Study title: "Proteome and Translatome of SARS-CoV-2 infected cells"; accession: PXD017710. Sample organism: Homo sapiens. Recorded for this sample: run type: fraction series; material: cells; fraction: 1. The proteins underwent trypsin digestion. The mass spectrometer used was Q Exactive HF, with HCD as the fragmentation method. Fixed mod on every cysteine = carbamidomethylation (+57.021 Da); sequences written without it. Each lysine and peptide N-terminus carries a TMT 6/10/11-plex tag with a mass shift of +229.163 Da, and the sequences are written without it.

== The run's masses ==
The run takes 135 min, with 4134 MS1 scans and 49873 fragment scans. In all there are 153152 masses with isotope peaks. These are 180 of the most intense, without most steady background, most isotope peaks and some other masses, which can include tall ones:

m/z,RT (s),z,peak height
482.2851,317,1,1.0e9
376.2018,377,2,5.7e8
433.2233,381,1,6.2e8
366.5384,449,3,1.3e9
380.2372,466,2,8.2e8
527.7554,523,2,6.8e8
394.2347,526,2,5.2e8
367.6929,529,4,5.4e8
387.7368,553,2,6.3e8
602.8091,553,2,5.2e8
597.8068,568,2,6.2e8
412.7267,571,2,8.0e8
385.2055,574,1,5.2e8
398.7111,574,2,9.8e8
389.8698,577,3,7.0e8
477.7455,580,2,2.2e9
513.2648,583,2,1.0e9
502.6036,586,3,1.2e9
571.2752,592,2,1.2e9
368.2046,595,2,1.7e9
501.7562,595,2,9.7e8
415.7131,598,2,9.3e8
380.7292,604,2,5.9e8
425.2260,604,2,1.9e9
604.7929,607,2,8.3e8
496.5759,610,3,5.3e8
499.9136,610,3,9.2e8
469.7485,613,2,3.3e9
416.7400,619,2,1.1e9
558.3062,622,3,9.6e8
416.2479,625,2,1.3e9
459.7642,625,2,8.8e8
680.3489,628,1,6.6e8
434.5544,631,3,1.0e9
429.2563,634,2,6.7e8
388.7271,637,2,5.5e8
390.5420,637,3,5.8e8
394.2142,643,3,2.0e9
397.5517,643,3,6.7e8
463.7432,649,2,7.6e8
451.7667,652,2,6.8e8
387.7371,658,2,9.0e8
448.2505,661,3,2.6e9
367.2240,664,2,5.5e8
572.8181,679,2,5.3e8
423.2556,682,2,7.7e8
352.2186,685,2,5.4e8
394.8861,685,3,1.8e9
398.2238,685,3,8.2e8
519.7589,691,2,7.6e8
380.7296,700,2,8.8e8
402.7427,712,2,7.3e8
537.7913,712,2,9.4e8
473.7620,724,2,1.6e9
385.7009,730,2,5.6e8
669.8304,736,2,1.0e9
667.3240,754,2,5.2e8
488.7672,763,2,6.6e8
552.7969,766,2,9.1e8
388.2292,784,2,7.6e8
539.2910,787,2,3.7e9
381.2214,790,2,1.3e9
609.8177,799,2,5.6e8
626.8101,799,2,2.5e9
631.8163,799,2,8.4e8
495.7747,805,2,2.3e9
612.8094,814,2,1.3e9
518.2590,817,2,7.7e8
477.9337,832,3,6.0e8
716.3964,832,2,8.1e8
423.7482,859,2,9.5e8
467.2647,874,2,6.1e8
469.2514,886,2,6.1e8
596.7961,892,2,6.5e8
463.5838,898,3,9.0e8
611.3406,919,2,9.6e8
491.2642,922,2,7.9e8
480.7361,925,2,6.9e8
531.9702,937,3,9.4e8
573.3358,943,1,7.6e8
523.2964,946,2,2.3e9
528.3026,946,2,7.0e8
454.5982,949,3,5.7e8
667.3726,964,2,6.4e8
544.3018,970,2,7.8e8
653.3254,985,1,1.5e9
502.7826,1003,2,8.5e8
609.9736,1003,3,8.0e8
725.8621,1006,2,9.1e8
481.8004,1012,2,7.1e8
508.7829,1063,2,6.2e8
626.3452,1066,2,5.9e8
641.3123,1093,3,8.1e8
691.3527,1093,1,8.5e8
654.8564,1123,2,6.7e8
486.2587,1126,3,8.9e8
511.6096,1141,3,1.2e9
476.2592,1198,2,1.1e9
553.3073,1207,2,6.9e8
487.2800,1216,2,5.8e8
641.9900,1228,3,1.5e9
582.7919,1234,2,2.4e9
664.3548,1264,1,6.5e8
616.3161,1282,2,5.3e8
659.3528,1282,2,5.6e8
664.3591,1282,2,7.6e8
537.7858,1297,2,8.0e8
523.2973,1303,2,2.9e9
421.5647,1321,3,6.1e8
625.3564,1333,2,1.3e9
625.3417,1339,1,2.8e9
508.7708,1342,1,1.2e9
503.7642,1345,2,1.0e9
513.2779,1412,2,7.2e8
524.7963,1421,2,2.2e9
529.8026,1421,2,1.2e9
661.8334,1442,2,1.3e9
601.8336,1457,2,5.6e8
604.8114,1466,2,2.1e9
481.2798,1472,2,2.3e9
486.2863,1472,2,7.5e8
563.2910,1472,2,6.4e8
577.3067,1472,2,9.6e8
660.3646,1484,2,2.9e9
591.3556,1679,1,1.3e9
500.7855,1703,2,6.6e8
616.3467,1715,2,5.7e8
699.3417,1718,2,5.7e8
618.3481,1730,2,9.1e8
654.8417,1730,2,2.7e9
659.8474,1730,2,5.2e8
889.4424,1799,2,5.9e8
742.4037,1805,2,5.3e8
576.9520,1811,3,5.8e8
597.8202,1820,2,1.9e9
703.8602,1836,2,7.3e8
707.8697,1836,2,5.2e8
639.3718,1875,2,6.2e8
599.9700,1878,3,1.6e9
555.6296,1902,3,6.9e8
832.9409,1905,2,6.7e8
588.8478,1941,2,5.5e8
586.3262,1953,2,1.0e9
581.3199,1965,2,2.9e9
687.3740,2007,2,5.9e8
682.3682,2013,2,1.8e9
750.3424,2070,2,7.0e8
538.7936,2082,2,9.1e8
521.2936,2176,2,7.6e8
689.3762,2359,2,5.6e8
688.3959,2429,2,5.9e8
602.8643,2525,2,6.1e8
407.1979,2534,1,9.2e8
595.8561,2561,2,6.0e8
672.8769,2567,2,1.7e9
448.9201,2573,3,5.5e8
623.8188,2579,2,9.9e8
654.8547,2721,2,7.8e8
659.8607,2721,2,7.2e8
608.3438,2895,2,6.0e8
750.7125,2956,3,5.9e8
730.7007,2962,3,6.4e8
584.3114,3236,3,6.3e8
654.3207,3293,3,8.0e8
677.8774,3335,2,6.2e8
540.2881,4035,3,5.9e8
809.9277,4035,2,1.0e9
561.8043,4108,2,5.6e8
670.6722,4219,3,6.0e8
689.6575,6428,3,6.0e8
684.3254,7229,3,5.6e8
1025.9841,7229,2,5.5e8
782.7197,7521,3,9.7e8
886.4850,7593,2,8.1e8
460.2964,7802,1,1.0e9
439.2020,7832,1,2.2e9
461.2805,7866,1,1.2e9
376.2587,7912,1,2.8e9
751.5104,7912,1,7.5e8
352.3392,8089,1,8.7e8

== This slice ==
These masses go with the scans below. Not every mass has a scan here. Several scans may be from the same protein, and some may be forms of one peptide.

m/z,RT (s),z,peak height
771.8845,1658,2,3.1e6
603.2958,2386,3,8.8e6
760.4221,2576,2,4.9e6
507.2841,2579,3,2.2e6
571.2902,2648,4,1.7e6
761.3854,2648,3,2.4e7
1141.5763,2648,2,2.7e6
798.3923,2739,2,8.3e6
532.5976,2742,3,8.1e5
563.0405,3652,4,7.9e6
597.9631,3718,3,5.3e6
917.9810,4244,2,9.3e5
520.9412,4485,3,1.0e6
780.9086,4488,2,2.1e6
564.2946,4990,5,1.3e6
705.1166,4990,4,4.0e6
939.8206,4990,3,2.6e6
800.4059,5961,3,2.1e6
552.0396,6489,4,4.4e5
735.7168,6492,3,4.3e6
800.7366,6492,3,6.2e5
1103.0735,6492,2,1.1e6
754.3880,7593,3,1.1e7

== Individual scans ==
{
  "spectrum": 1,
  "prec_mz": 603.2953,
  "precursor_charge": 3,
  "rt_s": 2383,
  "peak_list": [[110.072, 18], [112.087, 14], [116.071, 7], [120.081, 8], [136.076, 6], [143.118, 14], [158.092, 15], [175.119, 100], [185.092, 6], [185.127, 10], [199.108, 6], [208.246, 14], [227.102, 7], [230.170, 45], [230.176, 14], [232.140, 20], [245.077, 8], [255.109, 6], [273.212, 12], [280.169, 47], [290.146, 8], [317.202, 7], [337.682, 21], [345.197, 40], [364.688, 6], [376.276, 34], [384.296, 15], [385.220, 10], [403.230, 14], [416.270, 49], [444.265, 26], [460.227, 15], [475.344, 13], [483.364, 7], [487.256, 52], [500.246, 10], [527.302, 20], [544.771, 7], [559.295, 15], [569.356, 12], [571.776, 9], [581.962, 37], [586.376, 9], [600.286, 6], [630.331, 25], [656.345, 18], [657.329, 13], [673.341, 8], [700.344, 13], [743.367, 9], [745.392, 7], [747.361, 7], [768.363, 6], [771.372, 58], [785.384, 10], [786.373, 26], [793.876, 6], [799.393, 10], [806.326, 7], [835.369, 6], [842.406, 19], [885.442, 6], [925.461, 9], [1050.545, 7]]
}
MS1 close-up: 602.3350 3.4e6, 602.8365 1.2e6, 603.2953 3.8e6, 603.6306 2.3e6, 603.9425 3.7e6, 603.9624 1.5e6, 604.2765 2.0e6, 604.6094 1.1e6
Ions assigned: imm(R-NH3) = 112.087, y1-NH3 = 158.092, y1 = 175.119, tag ion = 230.170, int ED = 245.077, y4++ = 280.169, y2 = 290.146, a1 = 317.202, y5++ = 337.682, b1 = 345.197, y3-H2O = 385.220, y3 = 403.230, a2 = 416.270, b2 = 444.265, y8++ = 487.256, int VEDR = 500.246, b3-CH4SO = 527.302, y9++ = 544.771, precursor-CH4SO+++ = 581.962, y10-H2O++ = 600.286, y5-H2O = 656.345, y5-NH3 = 657.329, b5-CH4SO = 771.372, y6-H2O = 785.384, y6-NH3 = 786.373, b5 = 835.369, b6-CH4SO = 842.406, y7-NH3 = 885.442
Ranked matches:
#1 DVM[Oxidation]EDAVEDRLDR, very strong, 99%
Protein: Syntaxin-binding protein 2 (STXBP2, Q15833)

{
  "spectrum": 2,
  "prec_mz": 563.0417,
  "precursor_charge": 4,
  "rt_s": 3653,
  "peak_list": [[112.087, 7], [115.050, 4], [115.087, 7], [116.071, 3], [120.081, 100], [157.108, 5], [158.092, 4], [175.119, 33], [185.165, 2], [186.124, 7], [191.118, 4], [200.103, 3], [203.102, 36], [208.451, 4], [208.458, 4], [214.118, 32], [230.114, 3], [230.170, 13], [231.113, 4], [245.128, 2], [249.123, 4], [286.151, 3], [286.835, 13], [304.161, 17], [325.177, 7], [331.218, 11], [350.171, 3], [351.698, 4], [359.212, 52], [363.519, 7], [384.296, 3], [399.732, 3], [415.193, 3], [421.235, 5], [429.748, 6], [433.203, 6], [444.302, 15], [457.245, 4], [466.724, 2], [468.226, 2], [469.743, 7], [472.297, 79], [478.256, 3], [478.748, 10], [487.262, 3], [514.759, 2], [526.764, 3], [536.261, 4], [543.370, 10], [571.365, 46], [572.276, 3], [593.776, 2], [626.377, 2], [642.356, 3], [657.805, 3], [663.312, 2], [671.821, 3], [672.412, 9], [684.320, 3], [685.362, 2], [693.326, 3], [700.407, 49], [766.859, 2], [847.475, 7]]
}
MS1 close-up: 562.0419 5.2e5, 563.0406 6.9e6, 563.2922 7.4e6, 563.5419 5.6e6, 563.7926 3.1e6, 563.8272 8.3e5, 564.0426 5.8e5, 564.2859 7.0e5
Ions assigned: imm(R-NH3) = 112.087, imm(F) = 120.081, y1-H2O = 157.108, y1-NH3 = 158.092, y1 = 175.119, int AQ = 200.103, tag ion = 230.170, y2-H2O = 286.151, y6+++ = 286.835, y2 = 304.161, y7+++ = 325.177, a1 = 331.218, y5++ = 351.698, b1 = 359.212, y8+++ = 363.519, y3-H2O = 415.193, y6-NH3++ = 421.235, y6++ = 429.748, y3 = 433.203, a2 = 444.302, y11+++ = 468.226, b2 = 472.297, y7-H2O++ = 478.256, y7-NH3++ = 478.748, y7++ = 487.262, y8-NH3++ = 536.261, a3 = 543.370, b3 = 571.365, y4-NH3 = 572.276, y9-NH3++ = 593.776, y10-NH3++ = 657.805, a4 = 672.412, y5-NH3 = 685.362, y11-NH3++ = 693.326, b4 = 700.407, y12-NH3++ = 766.859, b5 = 847.475
Ranked matches:
#1 ELVEFAQDDDRLREER, very strong, 99%
Protein: Clathrin interactor 1 (CLINT1, Q14677)

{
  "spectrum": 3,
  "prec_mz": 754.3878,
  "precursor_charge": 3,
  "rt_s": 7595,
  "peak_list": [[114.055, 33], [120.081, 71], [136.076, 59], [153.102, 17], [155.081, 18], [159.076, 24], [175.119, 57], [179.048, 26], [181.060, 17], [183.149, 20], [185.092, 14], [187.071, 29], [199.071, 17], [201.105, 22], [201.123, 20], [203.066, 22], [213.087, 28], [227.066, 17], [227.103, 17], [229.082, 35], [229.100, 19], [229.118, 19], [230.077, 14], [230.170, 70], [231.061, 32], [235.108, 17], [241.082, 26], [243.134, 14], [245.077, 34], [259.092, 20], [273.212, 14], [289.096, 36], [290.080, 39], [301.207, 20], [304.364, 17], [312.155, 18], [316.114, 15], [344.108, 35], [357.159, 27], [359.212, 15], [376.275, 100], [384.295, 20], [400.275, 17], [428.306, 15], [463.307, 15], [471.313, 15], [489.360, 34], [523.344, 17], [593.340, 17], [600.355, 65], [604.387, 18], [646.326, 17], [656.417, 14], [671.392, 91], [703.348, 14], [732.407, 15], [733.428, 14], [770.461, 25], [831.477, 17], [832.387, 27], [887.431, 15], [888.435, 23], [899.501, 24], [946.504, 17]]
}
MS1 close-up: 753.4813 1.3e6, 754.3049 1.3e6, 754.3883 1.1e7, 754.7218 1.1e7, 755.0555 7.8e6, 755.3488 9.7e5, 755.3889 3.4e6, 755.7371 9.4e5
Ions assigned: y1 = 175.119, tag ion = 230.170, a1 = 273.212, b1 = 301.207, int GEE = 316.114, b2 = 400.275, b3 = 471.313, b4 = 600.355, b5 = 671.392, y6 = 732.407, b6 = 770.461, y7 = 831.477, b7 = 899.501, y8 = 946.504
Ranked matches:
#1 AVAEAVETGEEDVIMEALR, very strong, 99%
Protein: Chaperone Ric-8A (RIC8A, Q9NPQ8)

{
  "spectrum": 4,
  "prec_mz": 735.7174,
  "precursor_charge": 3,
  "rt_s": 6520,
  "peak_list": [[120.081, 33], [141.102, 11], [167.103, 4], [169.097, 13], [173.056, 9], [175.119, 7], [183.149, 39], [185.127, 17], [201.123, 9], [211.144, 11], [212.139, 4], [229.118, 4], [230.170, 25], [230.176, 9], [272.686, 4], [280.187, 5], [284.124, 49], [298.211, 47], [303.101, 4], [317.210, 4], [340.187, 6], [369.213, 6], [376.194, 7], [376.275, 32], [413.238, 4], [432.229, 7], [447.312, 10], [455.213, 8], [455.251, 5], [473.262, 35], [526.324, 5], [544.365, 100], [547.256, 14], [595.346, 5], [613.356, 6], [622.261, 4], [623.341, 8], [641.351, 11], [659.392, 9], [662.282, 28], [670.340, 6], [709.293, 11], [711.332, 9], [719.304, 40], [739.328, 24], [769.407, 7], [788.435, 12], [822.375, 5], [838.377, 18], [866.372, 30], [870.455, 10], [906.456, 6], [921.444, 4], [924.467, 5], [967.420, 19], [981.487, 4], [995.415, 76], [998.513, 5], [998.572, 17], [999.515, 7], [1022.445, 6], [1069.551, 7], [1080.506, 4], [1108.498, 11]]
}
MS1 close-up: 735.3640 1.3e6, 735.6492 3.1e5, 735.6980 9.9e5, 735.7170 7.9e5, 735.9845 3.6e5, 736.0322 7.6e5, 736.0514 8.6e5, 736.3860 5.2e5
Ions assigned: imm(F) = 120.081, int PA-CO = 141.102, int PA = 169.097, int DG = 173.056, int PI-CO = 183.149, int PI = 211.144, tag ion = 230.170, y3++ = 272.686, int DPA = 284.124, int PIE = 340.187, y1 = 376.275, b2 = 432.229, y2 = 447.312, int PIED = 455.213, y3 = 544.365, b3 = 547.256, y4 = 659.392, b4 = 662.282, b5 = 719.304, y5 = 788.435, a6 = 838.377, b6 = 866.372, a7 = 967.420, b7 = 995.415, y7 = 998.572, a8 = 1080.506, b8 = 1108.498
Ranked matches:
#1 SDDDGFEIVPIEDPAK, very strong, 99%
Protein: pre-rRNA 2'-O-ribose RNA methyltransferase FTSJ3 (FTSJ3, Q8IY81)

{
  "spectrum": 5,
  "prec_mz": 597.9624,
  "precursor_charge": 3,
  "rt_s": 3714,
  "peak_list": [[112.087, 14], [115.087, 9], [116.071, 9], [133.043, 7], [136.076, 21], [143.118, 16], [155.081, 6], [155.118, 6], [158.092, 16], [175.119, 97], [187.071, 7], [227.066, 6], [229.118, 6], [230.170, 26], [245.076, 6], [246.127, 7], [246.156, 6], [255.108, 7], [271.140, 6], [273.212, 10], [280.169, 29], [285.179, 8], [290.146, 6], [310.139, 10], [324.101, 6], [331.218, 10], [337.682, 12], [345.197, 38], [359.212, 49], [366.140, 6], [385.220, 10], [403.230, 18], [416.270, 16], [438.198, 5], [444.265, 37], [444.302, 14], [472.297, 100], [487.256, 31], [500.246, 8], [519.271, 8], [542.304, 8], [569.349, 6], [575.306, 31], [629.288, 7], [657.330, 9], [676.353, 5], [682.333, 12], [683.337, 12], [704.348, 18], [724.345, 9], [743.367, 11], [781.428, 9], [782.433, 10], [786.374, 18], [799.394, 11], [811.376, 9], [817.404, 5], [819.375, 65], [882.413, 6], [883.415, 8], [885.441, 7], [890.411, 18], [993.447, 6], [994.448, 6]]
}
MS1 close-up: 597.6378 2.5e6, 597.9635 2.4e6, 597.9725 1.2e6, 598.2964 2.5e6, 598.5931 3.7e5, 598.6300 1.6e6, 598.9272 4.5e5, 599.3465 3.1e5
Relative to scan 1, the neutral mass is about 16.00 Da lighter. Shared peaks include scan 1's b1, b2, y1, y2, y3, y4++, y5++ and y8++. Moved by the same mass: that scan's b5 to 819.375.
Ions assigned: imm(R-NH3) = 112.087, y1-NH3 = 158.092, y1 = 175.119, int DA = 187.071, int ED-H2O = 227.066, int VE = 229.118, tag ion = 230.170, int ED = 245.076, y4++ = 280.169, y2 = 290.146, y5++ = 337.682, b1 = 345.197, y3-H2O = 385.220, y3 = 403.230, a2 = 416.270, b2 = 444.265, y8++ = 487.256, int VEDR = 500.246, y4-NH3 = 542.304, b3 = 575.306, y5-NH3 = 657.330, a4 = 676.353, b4 = 704.348, y12++ = 724.345, y6-NH3 = 786.374, b5 = 819.375, y7-NH3 = 885.441, b6 = 890.411
Ranked matches:
#1 DVMEDAVEDRLDR, very strong, 99%
Protein: Syntaxin-binding protein 2 (STXBP2, Q15833)
Another precursor seems to contribute: ELPPDQAEYCIAR/3 at m/z 597.64, with y2 = 246.156, b2 = 472.297, y4 = 519.271, b3 = 569.349, y5 = 682.333, b5 = 781.428, y6 = 811.376, y7 = 882.413

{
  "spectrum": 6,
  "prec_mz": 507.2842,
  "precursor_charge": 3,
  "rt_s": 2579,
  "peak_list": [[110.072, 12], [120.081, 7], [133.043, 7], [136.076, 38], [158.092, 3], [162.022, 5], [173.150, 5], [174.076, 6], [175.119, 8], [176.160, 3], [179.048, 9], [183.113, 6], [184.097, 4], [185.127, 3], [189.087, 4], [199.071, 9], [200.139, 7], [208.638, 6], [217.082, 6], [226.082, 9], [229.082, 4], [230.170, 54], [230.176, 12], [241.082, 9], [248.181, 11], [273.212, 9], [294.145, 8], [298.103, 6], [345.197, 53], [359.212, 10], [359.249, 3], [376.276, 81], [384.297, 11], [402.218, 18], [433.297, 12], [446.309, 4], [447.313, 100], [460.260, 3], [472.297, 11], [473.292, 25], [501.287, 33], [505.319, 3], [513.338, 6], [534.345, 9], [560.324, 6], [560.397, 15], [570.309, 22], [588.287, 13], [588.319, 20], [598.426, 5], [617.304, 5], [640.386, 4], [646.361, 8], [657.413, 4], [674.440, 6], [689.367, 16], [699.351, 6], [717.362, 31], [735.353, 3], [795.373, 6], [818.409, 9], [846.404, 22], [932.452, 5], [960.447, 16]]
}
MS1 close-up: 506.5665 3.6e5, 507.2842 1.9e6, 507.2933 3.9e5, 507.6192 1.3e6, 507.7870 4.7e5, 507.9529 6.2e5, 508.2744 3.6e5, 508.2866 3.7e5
Ions assigned: int LA = 185.127, int SE-CO = 189.087, int SE-H2O = 199.071, int SE = 217.082, tag ion = 230.170, b1 = 345.197, y1-NH3 = 359.249, y1 = 376.276, b2 = 402.218, y2 = 447.313, a3 = 473.292, b3 = 501.287, a4 = 560.324, y3 = 560.397, b4-H2O = 570.309, b4 = 588.319, y4-NH3 = 657.413, y4 = 674.440, a5 = 689.367, b5-H2O = 699.351, b5 = 717.362, a6 = 818.409, b6 = 846.404, a7 = 932.452, b7 = 960.447
Ranked matches:
#1 N[Deamidated]GVSEENLAK, very strong, 99%
Protein: Syntaxin-binding protein 2 (STXBP2, Q15833)

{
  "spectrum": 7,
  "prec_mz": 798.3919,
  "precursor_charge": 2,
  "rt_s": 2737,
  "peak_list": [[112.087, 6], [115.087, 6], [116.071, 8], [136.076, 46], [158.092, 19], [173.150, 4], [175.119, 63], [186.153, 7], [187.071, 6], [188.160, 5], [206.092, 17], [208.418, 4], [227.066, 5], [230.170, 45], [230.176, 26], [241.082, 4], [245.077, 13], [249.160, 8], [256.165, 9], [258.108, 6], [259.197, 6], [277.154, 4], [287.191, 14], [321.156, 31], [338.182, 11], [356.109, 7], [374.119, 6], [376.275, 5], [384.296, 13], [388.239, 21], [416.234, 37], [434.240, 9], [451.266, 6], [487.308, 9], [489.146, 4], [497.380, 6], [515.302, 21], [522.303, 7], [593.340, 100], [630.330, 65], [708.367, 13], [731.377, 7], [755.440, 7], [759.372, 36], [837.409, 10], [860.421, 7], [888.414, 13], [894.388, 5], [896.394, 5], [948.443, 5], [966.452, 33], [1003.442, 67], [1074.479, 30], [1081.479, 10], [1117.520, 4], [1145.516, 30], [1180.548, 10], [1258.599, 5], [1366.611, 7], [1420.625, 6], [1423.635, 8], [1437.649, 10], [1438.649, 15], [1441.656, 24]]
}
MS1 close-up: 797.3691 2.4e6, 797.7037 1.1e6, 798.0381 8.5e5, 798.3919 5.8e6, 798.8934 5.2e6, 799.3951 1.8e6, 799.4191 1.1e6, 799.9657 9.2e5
Ions assigned: imm(R-NH3) = 112.087, imm(Y) = 136.076, y1-NH3 = 158.092, y1 = 175.119, int DA = 187.071, int DE-H2O = 227.066, tag ion = 230.170, int DE = 245.077, int LY-CO = 249.160, int AAL = 256.165, int DAA = 258.108, a1 = 259.197, int LY = 277.154, b1 = 287.191, y2-NH3 = 321.156, y2 = 338.182, int DEE-H2O = 356.109, int DEE = 374.119, a2 = 388.239, b2 = 416.234, y3-NH3 = 434.240, y3 = 451.266, a3 = 487.308, int DEED = 489.146, b3 = 515.302, y4 = 522.303, y5 = 593.340, b4 = 630.330, y6 = 708.367, a5 = 731.377, b5 = 759.372, y7 = 837.409, a6 = 860.421, b6 = 888.414, y8-H2O = 948.443, y8 = 966.452, b7 = 1003.442, b8 = 1074.479, y9 = 1081.479, a9 = 1117.520, b9 = 1145.516, y10 = 1180.548, b10 = 1258.599
Ranked matches:
#1 GEVDEEDAALYR, very strong, 99%
Protein: Chaperone Ric-8A (RIC8A, Q9NPQ8)

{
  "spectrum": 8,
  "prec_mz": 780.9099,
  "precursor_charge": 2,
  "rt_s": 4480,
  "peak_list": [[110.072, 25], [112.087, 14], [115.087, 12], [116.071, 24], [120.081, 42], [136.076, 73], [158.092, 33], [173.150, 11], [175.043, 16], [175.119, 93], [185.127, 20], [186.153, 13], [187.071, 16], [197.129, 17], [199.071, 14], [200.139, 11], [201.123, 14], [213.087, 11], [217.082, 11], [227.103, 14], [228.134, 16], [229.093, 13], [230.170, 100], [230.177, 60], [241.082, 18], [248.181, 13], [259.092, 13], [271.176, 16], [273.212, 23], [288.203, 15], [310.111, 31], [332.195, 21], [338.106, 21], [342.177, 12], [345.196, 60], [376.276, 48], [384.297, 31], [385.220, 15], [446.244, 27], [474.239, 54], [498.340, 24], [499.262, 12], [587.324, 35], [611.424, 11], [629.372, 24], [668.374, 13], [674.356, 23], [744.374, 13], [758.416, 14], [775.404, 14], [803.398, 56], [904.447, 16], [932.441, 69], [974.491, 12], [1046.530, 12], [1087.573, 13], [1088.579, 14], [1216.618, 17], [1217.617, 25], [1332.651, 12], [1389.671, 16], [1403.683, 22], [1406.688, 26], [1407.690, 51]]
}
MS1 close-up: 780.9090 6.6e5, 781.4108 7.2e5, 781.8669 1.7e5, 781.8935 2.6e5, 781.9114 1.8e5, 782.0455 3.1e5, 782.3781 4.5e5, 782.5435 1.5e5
Ions assigned: imm(R-NH3) = 112.087, y1-NH3 = 158.092, y1 = 175.119, tag ion = 230.170, y2-NH3 = 271.176, y2 = 288.203, int INN = 342.177, b1 = 345.196, y3-NH3 = 385.220, a2 = 446.244, b2 = 474.239, y4-NH3 = 499.262, b3 = 587.324, y5 = 629.372, b4 = 674.356, y6 = 758.416, a5 = 775.404, b5 = 803.398, a6 = 904.447, b6 = 932.441, y8 = 974.491, y9 = 1087.573, y9 isotope = 1088.579, y10 = 1216.618, y10 isotope = 1217.617
Ranked matches:
#1 DELSEEINNLR, very strong, 99%
Protein: Retrotransposon-derived protein PEG10 (PEG10, Q86TG7)

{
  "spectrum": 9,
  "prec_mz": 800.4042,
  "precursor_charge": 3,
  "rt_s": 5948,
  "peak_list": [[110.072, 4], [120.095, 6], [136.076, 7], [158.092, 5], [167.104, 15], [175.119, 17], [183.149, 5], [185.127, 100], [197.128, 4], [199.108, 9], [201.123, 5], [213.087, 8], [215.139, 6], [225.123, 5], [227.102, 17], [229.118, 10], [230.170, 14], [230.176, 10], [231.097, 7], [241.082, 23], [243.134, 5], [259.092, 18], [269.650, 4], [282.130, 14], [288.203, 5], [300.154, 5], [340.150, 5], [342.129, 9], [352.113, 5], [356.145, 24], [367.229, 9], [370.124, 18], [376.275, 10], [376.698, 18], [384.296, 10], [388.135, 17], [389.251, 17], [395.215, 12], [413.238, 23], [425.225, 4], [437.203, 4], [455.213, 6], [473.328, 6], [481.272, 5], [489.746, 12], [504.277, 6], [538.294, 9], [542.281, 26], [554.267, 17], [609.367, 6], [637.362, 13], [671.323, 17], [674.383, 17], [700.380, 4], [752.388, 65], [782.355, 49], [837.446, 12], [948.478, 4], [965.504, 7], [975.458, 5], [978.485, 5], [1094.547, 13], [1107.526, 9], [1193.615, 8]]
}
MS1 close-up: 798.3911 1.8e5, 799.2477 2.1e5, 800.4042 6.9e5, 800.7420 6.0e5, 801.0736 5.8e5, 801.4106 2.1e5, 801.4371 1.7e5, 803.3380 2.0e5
Ions assigned: imm(H) = 110.072, imm(Y) = 136.076, y1-NH3 = 158.092, y1 = 175.119, tag ion = 230.170, b3++ = 269.650, y2 = 288.203, int DPE = 342.129, int PEE = 356.145, b1 = 367.229, b5++ = 376.698, y3 = 389.251, b6++ = 425.225, int PEEV = 455.213, b2 = 481.272, b7++ = 489.746, y4 = 504.277, b3 = 538.294, b8++ = 554.267, a4 = 609.367, b4 = 637.362, y6 = 674.383, b5 = 752.388, y7 = 837.446, b15++ = 948.478, y8 = 965.504, b7 = 978.485, y9 = 1094.547, b8 = 1107.526, y10 = 1193.615
Ranked matches:
#1 HNGVDPEEVVEQYGIDTIR, very strong, 99%
Protein: Leucine--tRNA ligase, mitochondrial (LARS2, Q15031)

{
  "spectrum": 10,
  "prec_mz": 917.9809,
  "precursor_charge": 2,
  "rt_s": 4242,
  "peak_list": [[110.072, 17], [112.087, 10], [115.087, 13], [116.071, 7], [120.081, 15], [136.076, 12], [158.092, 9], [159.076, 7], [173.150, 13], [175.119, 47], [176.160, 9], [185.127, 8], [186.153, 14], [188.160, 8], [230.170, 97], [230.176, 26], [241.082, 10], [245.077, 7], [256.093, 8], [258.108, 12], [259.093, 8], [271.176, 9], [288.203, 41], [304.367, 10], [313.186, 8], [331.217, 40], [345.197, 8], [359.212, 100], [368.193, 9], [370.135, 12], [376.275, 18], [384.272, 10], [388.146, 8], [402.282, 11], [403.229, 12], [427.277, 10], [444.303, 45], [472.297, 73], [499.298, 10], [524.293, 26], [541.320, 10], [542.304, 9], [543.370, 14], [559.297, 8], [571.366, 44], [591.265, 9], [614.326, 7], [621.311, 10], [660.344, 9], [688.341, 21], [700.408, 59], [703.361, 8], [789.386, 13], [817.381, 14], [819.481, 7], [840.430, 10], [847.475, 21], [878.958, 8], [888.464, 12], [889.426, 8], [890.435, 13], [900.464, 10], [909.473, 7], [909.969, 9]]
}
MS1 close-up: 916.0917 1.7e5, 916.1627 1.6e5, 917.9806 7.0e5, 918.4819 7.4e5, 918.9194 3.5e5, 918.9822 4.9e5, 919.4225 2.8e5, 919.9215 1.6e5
Relative to scan 2, this peptide measures about 414.19 Da lighter. Shared peaks include that scan's b1, b2, b3, b4, b5 and y1.
Ions assigned: imm(R-NH3) = 112.087, imm(F) = 120.081, y1-NH3 = 158.092, y1 = 175.119, tag ion = 230.170, y2-NH3 = 271.176, y2 = 288.203, a1 = 331.217, b1 = 359.212, y3-NH3 = 427.277, y3 = 444.303, b2 = 472.297, y4-H2O = 541.320, y4-NH3 = 542.304, a3 = 543.370, b3 = 571.366, b4 = 700.408, y6 = 789.386, a5 = 819.481, b5 = 847.475, precursor-NH3++ = 909.473, precursor-NH3++ isotope = 909.969
Ranked matches:
#1 ELVEFAQDDDRLR, very strong, 99%
Protein: Clathrin interactor 1 (CLINT1, Q14677)

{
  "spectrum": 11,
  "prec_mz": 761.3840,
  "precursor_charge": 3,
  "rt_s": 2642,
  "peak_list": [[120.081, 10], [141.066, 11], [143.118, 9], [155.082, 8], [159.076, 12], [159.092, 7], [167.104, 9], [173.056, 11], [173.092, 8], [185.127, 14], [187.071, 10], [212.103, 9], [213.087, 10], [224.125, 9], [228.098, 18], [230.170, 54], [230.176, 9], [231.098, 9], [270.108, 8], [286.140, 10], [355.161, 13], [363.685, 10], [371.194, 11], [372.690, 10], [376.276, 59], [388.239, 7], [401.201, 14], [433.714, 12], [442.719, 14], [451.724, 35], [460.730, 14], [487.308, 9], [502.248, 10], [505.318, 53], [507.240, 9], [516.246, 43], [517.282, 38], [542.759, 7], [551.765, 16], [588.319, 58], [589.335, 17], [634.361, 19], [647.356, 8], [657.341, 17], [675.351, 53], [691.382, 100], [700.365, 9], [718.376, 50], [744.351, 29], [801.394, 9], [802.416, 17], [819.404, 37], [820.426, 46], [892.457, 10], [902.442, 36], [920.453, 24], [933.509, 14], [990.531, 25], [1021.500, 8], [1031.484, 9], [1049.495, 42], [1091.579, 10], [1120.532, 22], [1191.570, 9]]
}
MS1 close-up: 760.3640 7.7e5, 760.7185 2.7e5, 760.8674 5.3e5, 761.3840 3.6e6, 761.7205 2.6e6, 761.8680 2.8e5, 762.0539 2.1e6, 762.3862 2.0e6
Ions assigned: int AS-H2O = 141.066, int AT-H2O = 155.082, int AS = 159.076, int AT = 173.092, int EG = 187.071, int TE-H2O = 213.087, tag ion = 230.170, int TE = 231.098, y1 = 376.276, b2 = 388.239, int TGLE = 401.201, y2-H2O = 487.308, y2 = 505.318, b3 = 517.282, b4 = 588.319, y3 = 634.361, a5 = 647.356, b5-H2O = 657.341, b5 = 675.351, y4 = 691.382, b7-H2O = 801.394, y5-H2O = 802.416, b7 = 819.404, y5 = 820.426, a8 = 892.457, b8-H2O = 902.442, b8 = 920.453, y6 = 933.509, y7 = 990.531, a9 = 1021.500, b9-H2O = 1031.484, b9 = 1049.495, y8 = 1091.579, b10 = 1120.532, b11 = 1191.570
Ranked matches:
#1 GTEASSGTEAATGLEGEEK, very strong, 99%
Protein: pre-rRNA 2'-O-ribose RNA methyltransferase FTSJ3 (FTSJ3, Q8IY81)

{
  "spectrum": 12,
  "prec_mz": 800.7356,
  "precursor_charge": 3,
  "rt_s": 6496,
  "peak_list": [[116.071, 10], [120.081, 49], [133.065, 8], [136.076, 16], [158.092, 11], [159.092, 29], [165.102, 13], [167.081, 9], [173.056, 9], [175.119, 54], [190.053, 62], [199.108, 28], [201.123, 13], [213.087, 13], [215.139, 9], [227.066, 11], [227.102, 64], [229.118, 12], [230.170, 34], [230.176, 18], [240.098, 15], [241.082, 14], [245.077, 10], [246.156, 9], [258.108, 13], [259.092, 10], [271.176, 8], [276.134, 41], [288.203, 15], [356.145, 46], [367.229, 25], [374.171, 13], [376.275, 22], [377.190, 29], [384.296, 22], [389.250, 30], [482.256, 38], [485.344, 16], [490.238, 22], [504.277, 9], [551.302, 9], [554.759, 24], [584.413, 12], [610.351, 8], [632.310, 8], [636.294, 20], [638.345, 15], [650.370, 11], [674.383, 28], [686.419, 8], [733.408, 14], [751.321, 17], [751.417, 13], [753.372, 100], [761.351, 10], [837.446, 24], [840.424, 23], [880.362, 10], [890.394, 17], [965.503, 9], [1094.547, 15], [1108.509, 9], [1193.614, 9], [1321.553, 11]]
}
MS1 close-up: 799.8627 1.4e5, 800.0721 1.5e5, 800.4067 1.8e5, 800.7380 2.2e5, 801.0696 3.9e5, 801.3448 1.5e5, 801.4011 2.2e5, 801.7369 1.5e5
Against scan 9, this peptide measures about 0.99 Da heavier. Shared peaks include that scan's y2, y3, y4, y6, y7, y8, y9 and y10. Shifted by that mass, divided by the ion's charge: that scan's b2 to 482.256, b4 to 638.345, b5 to 753.372, b5++ to 377.190, b7++ to 490.238.
Ions assigned: imm(Y) = 136.076, y1-NH3 = 158.092, y1 = 175.119, tag ion = 230.170, y2-NH3 = 271.176, y2 = 288.203, int PEE = 356.145, b1 = 367.229, b5++ = 377.190, y3 = 389.250, b2 = 482.256, b7++ = 490.238, y4 = 504.277, b8++ = 554.759, a4 = 610.351, b4 = 638.345, y6 = 674.383, b5 = 753.372, y7 = 837.446, y8 = 965.503, y9 = 1094.547, b8 = 1108.509, y10 = 1193.614
Ranked matches:
#1 HN[Deamidated]GVDPEEVVEQYGIDTIR, very strong, 99%
Protein: Leucine--tRNA ligase, mitochondrial (LARS2, Q15031)

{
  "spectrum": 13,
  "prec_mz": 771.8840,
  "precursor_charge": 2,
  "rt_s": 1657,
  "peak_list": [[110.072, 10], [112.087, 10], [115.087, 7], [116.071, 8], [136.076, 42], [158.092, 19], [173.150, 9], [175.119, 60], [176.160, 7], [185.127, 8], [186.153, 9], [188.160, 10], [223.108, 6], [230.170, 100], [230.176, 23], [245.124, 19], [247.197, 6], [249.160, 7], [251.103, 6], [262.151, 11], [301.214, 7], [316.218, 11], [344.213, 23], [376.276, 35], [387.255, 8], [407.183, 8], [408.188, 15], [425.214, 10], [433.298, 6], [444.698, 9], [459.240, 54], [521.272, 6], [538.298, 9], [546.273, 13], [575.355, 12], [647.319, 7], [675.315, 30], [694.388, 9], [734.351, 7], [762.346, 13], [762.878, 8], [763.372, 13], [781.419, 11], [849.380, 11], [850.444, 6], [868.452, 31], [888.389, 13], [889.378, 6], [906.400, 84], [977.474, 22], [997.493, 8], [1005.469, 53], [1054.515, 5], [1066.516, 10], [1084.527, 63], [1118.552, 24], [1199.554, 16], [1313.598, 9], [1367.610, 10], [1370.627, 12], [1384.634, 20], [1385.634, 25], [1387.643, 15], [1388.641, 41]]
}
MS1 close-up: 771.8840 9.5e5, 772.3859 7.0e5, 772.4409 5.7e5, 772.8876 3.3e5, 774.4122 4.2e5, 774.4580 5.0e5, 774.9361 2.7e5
Ions assigned: imm(R-NH3) = 112.087, imm(Y) = 136.076, y1-NH3 = 158.092, y1 = 175.119, int YS-CO = 223.108, tag ion = 230.170, y2-NH3 = 245.124, int YS = 251.103, y2 = 262.151, a1 = 316.218, b1 = 344.213, y3-NH3 = 408.188, y3 = 425.214, b2 = 459.240, y4-NH3 = 521.272, y4 = 538.298, b3 = 546.273, a4 = 647.319, b4 = 675.315, y6 = 694.388, a5 = 734.351, b5 = 762.346, precursor-H2O++ = 762.878, precursor-NH3++ = 763.372, y7 = 781.419, b6 = 849.380, y8-H2O = 850.444, y8 = 868.452, b7-H2O = 888.389, b7-NH3 = 889.378, b7 = 906.400, a8 = 977.474, y9 = 997.493, b8 = 1005.469, y10-H2O = 1066.516, y10 = 1084.527, b9 = 1118.552, y11 = 1199.554
Ranked matches:
#1 NDSESSGVLYSR, very strong, 99%
Protein: Cytokine receptor-like factor 3 (CRLF3, Q8IUI8)

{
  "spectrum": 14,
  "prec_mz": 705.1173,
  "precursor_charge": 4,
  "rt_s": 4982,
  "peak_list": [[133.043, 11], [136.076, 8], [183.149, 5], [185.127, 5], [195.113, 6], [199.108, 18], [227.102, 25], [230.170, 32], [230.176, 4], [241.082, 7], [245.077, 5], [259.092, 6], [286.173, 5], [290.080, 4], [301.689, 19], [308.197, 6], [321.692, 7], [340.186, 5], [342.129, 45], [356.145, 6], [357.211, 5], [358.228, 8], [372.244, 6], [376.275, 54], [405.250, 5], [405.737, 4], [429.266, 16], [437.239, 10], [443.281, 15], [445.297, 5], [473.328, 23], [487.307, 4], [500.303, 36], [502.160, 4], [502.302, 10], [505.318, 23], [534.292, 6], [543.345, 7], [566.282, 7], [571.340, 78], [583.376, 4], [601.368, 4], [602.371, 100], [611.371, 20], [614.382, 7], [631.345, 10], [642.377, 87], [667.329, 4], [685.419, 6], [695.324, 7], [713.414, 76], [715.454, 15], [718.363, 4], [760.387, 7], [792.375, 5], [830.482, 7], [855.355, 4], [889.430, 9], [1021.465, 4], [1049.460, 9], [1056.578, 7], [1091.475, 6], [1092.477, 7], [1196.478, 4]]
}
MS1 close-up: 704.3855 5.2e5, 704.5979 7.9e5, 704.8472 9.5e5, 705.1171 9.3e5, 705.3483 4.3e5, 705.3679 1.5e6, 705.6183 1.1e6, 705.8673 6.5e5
Ions assigned: imm(C(cam)) = 133.043, int PP = 195.113, int PE-CO = 199.108, int PE = 227.102, tag ion = 230.170, int EE-H2O = 241.082, int ED = 245.077, int EE = 259.092, int EC = 290.080, y3++ = 301.689, int PPI = 308.197, int PIE = 340.186, int PED = 342.129, b2 = 358.228, y1 = 376.275, int PPPI = 405.250, b3 = 429.266, int PPIE = 437.239, y2-H2O = 487.307, b4 = 500.303, int CPED = 502.160, int PPPPI = 502.302, y2 = 505.318, int PPPIE = 534.292, a5 = 543.345, int PPIEE = 566.282, b5 = 571.340, y3 = 602.371, a6 = 614.382, int PPPPIE = 631.345, b6 = 642.377, a7 = 685.419, int PPIEEE = 695.324, b7 = 713.414, y4 = 715.454, y5 = 830.482, y7 = 1056.578
Ranked matches:
#1 GAAAAAAPPPPIEEECPEDLPEK, very strong, 99%
Protein: Retrotransposon-derived protein PEG10 (PEG10, Q86TG7)

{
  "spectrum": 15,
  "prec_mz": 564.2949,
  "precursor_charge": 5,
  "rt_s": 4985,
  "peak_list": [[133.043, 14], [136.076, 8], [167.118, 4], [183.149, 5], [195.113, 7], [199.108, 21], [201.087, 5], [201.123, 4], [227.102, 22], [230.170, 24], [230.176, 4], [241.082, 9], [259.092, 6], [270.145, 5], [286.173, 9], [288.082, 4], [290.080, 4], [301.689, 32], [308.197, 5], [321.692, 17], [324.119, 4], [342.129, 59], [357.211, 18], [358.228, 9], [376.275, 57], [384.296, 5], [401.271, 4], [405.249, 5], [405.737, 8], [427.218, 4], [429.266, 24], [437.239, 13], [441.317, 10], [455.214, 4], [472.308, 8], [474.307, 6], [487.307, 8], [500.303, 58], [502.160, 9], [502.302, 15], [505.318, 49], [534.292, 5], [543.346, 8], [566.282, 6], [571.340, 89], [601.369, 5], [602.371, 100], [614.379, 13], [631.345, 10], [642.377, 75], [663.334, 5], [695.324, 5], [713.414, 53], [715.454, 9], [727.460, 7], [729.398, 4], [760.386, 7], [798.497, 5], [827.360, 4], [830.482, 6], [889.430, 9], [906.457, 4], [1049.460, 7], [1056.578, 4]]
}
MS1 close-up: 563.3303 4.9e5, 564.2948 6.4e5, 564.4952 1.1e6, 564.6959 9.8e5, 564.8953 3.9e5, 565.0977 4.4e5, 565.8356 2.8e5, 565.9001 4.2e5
The same neutral mass as scan 14, in a different charge state and at about the same time. Recurring here: scan 14's b7, y1, y2, y3, y3++, y4, y5 and y7.
Ions assigned: imm(C(cam)) = 133.043, int PP-CO = 167.118, int PP = 195.113, int PE-CO = 199.108, int PE = 227.102, tag ion = 230.170, int EE-H2O = 241.082, int EE = 259.092, int EC = 290.080, y3++ = 301.689, int PPI = 308.197, int PED-H2O = 324.119, int PED = 342.129, b2 = 358.228, y1 = 376.275, a3 = 401.271, int PPPI = 405.249, b3 = 429.266, int PPIE = 437.239, int PEDL = 455.214, a4 = 472.308, y2-H2O = 487.307, b4 = 500.303, int CPED = 502.160, int PPPPI = 502.302, y2 = 505.318, int PPPIE = 534.292, a5 = 543.346, int PPIEE = 566.282, b5 = 571.340, y3 = 602.371, a6 = 614.379, int PPPPIE = 631.345, b6 = 642.377, int PPPIEE = 663.334, int PPIEEE = 695.324, b7 = 713.414, y4 = 715.454, y5 = 830.482, y7 = 1056.578
Ranked matches:
#1 GAAAAAAPPPPIEEECPEDLPEK, very strong, 99%
Protein: Retrotransposon-derived protein PEG10 (PEG10, Q86TG7)

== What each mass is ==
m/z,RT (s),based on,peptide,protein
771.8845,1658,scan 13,NDSESSGVLYSR,CRLF3
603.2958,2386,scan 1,DVM[Oxidation]EDAVEDRLDR,STXBP2
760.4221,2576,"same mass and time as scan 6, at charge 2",N[Deamidated]GVSEENLAK,STXBP2
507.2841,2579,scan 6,N[Deamidated]GVSEENLAK,STXBP2
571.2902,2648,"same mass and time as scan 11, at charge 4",GTEASSGTEAATGLEGEEK,FTSJ3
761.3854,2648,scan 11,GTEASSGTEAATGLEGEEK,FTSJ3
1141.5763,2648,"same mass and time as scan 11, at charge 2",GTEASSGTEAATGLEGEEK,FTSJ3
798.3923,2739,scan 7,GEVDEEDAALYR,RIC8A
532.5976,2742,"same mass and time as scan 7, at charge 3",GEVDEEDAALYR,RIC8A
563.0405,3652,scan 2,ELVEFAQDDDRLREER,CLINT1
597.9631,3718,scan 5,DVMEDAVEDRLDR,STXBP2
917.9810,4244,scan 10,ELVEFAQDDDRLR,CLINT1
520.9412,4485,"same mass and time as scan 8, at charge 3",DELSEEINNLR,PEG10
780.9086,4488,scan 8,DELSEEINNLR,PEG10
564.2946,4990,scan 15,GAAAAAAPPPPIEEECPEDLPEK,PEG10
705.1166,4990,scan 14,GAAAAAAPPPPIEEECPEDLPEK,PEG10
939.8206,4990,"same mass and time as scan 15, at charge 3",GAAAAAAPPPPIEEECPEDLPEK,PEG10
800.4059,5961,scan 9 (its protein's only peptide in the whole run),HNGVDPEEVVEQYGIDTIR,LARS2 (rests on one peptide)
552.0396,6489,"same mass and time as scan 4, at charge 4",SDDDGFEIVPIEDPAK,FTSJ3
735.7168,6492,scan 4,SDDDGFEIVPIEDPAK,FTSJ3
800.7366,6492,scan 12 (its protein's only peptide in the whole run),HN[Deamidated]GVDPEEVVEQYGIDTIR,LARS2 (rests on one peptide)
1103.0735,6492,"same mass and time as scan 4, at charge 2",SDDDGFEIVPIEDPAK,FTSJ3
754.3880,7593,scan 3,AVAEAVETGEEDVIMEALR,RIC8A

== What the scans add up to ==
- Scans 1, 5 and 6: 2 peptides of Syntaxin-binding protein 2 (STXBP2, Q15833). These scans cover residues 415-424 and 481-493 of its 593 residues.
- Scans 2 and 10: 2 peptides of Clathrin interactor 1 (CLINT1, Q14677). These scans cover residues 134-149 of its 625 residues.
- Scans 3 and 7: 2 peptides of Chaperone Ric-8A (RIC8A, Q9NPQ8). These scans cover residues 5-23 and 238-249 of its 531 residues.
- Scans 4 and 11: 2 peptides of pre-rRNA 2'-O-ribose RNA methyltransferase FTSJ3 (FTSJ3, Q8IY81). These scans cover residues 594-612 and 644-659 of its 847 residues.
- Scans 8, 14 and 15: 2 peptides of Retrotransposon-derived protein PEG10 (PEG10, Q86TG7). These scans cover residues 7-17 and 63-85 of its 708 residues.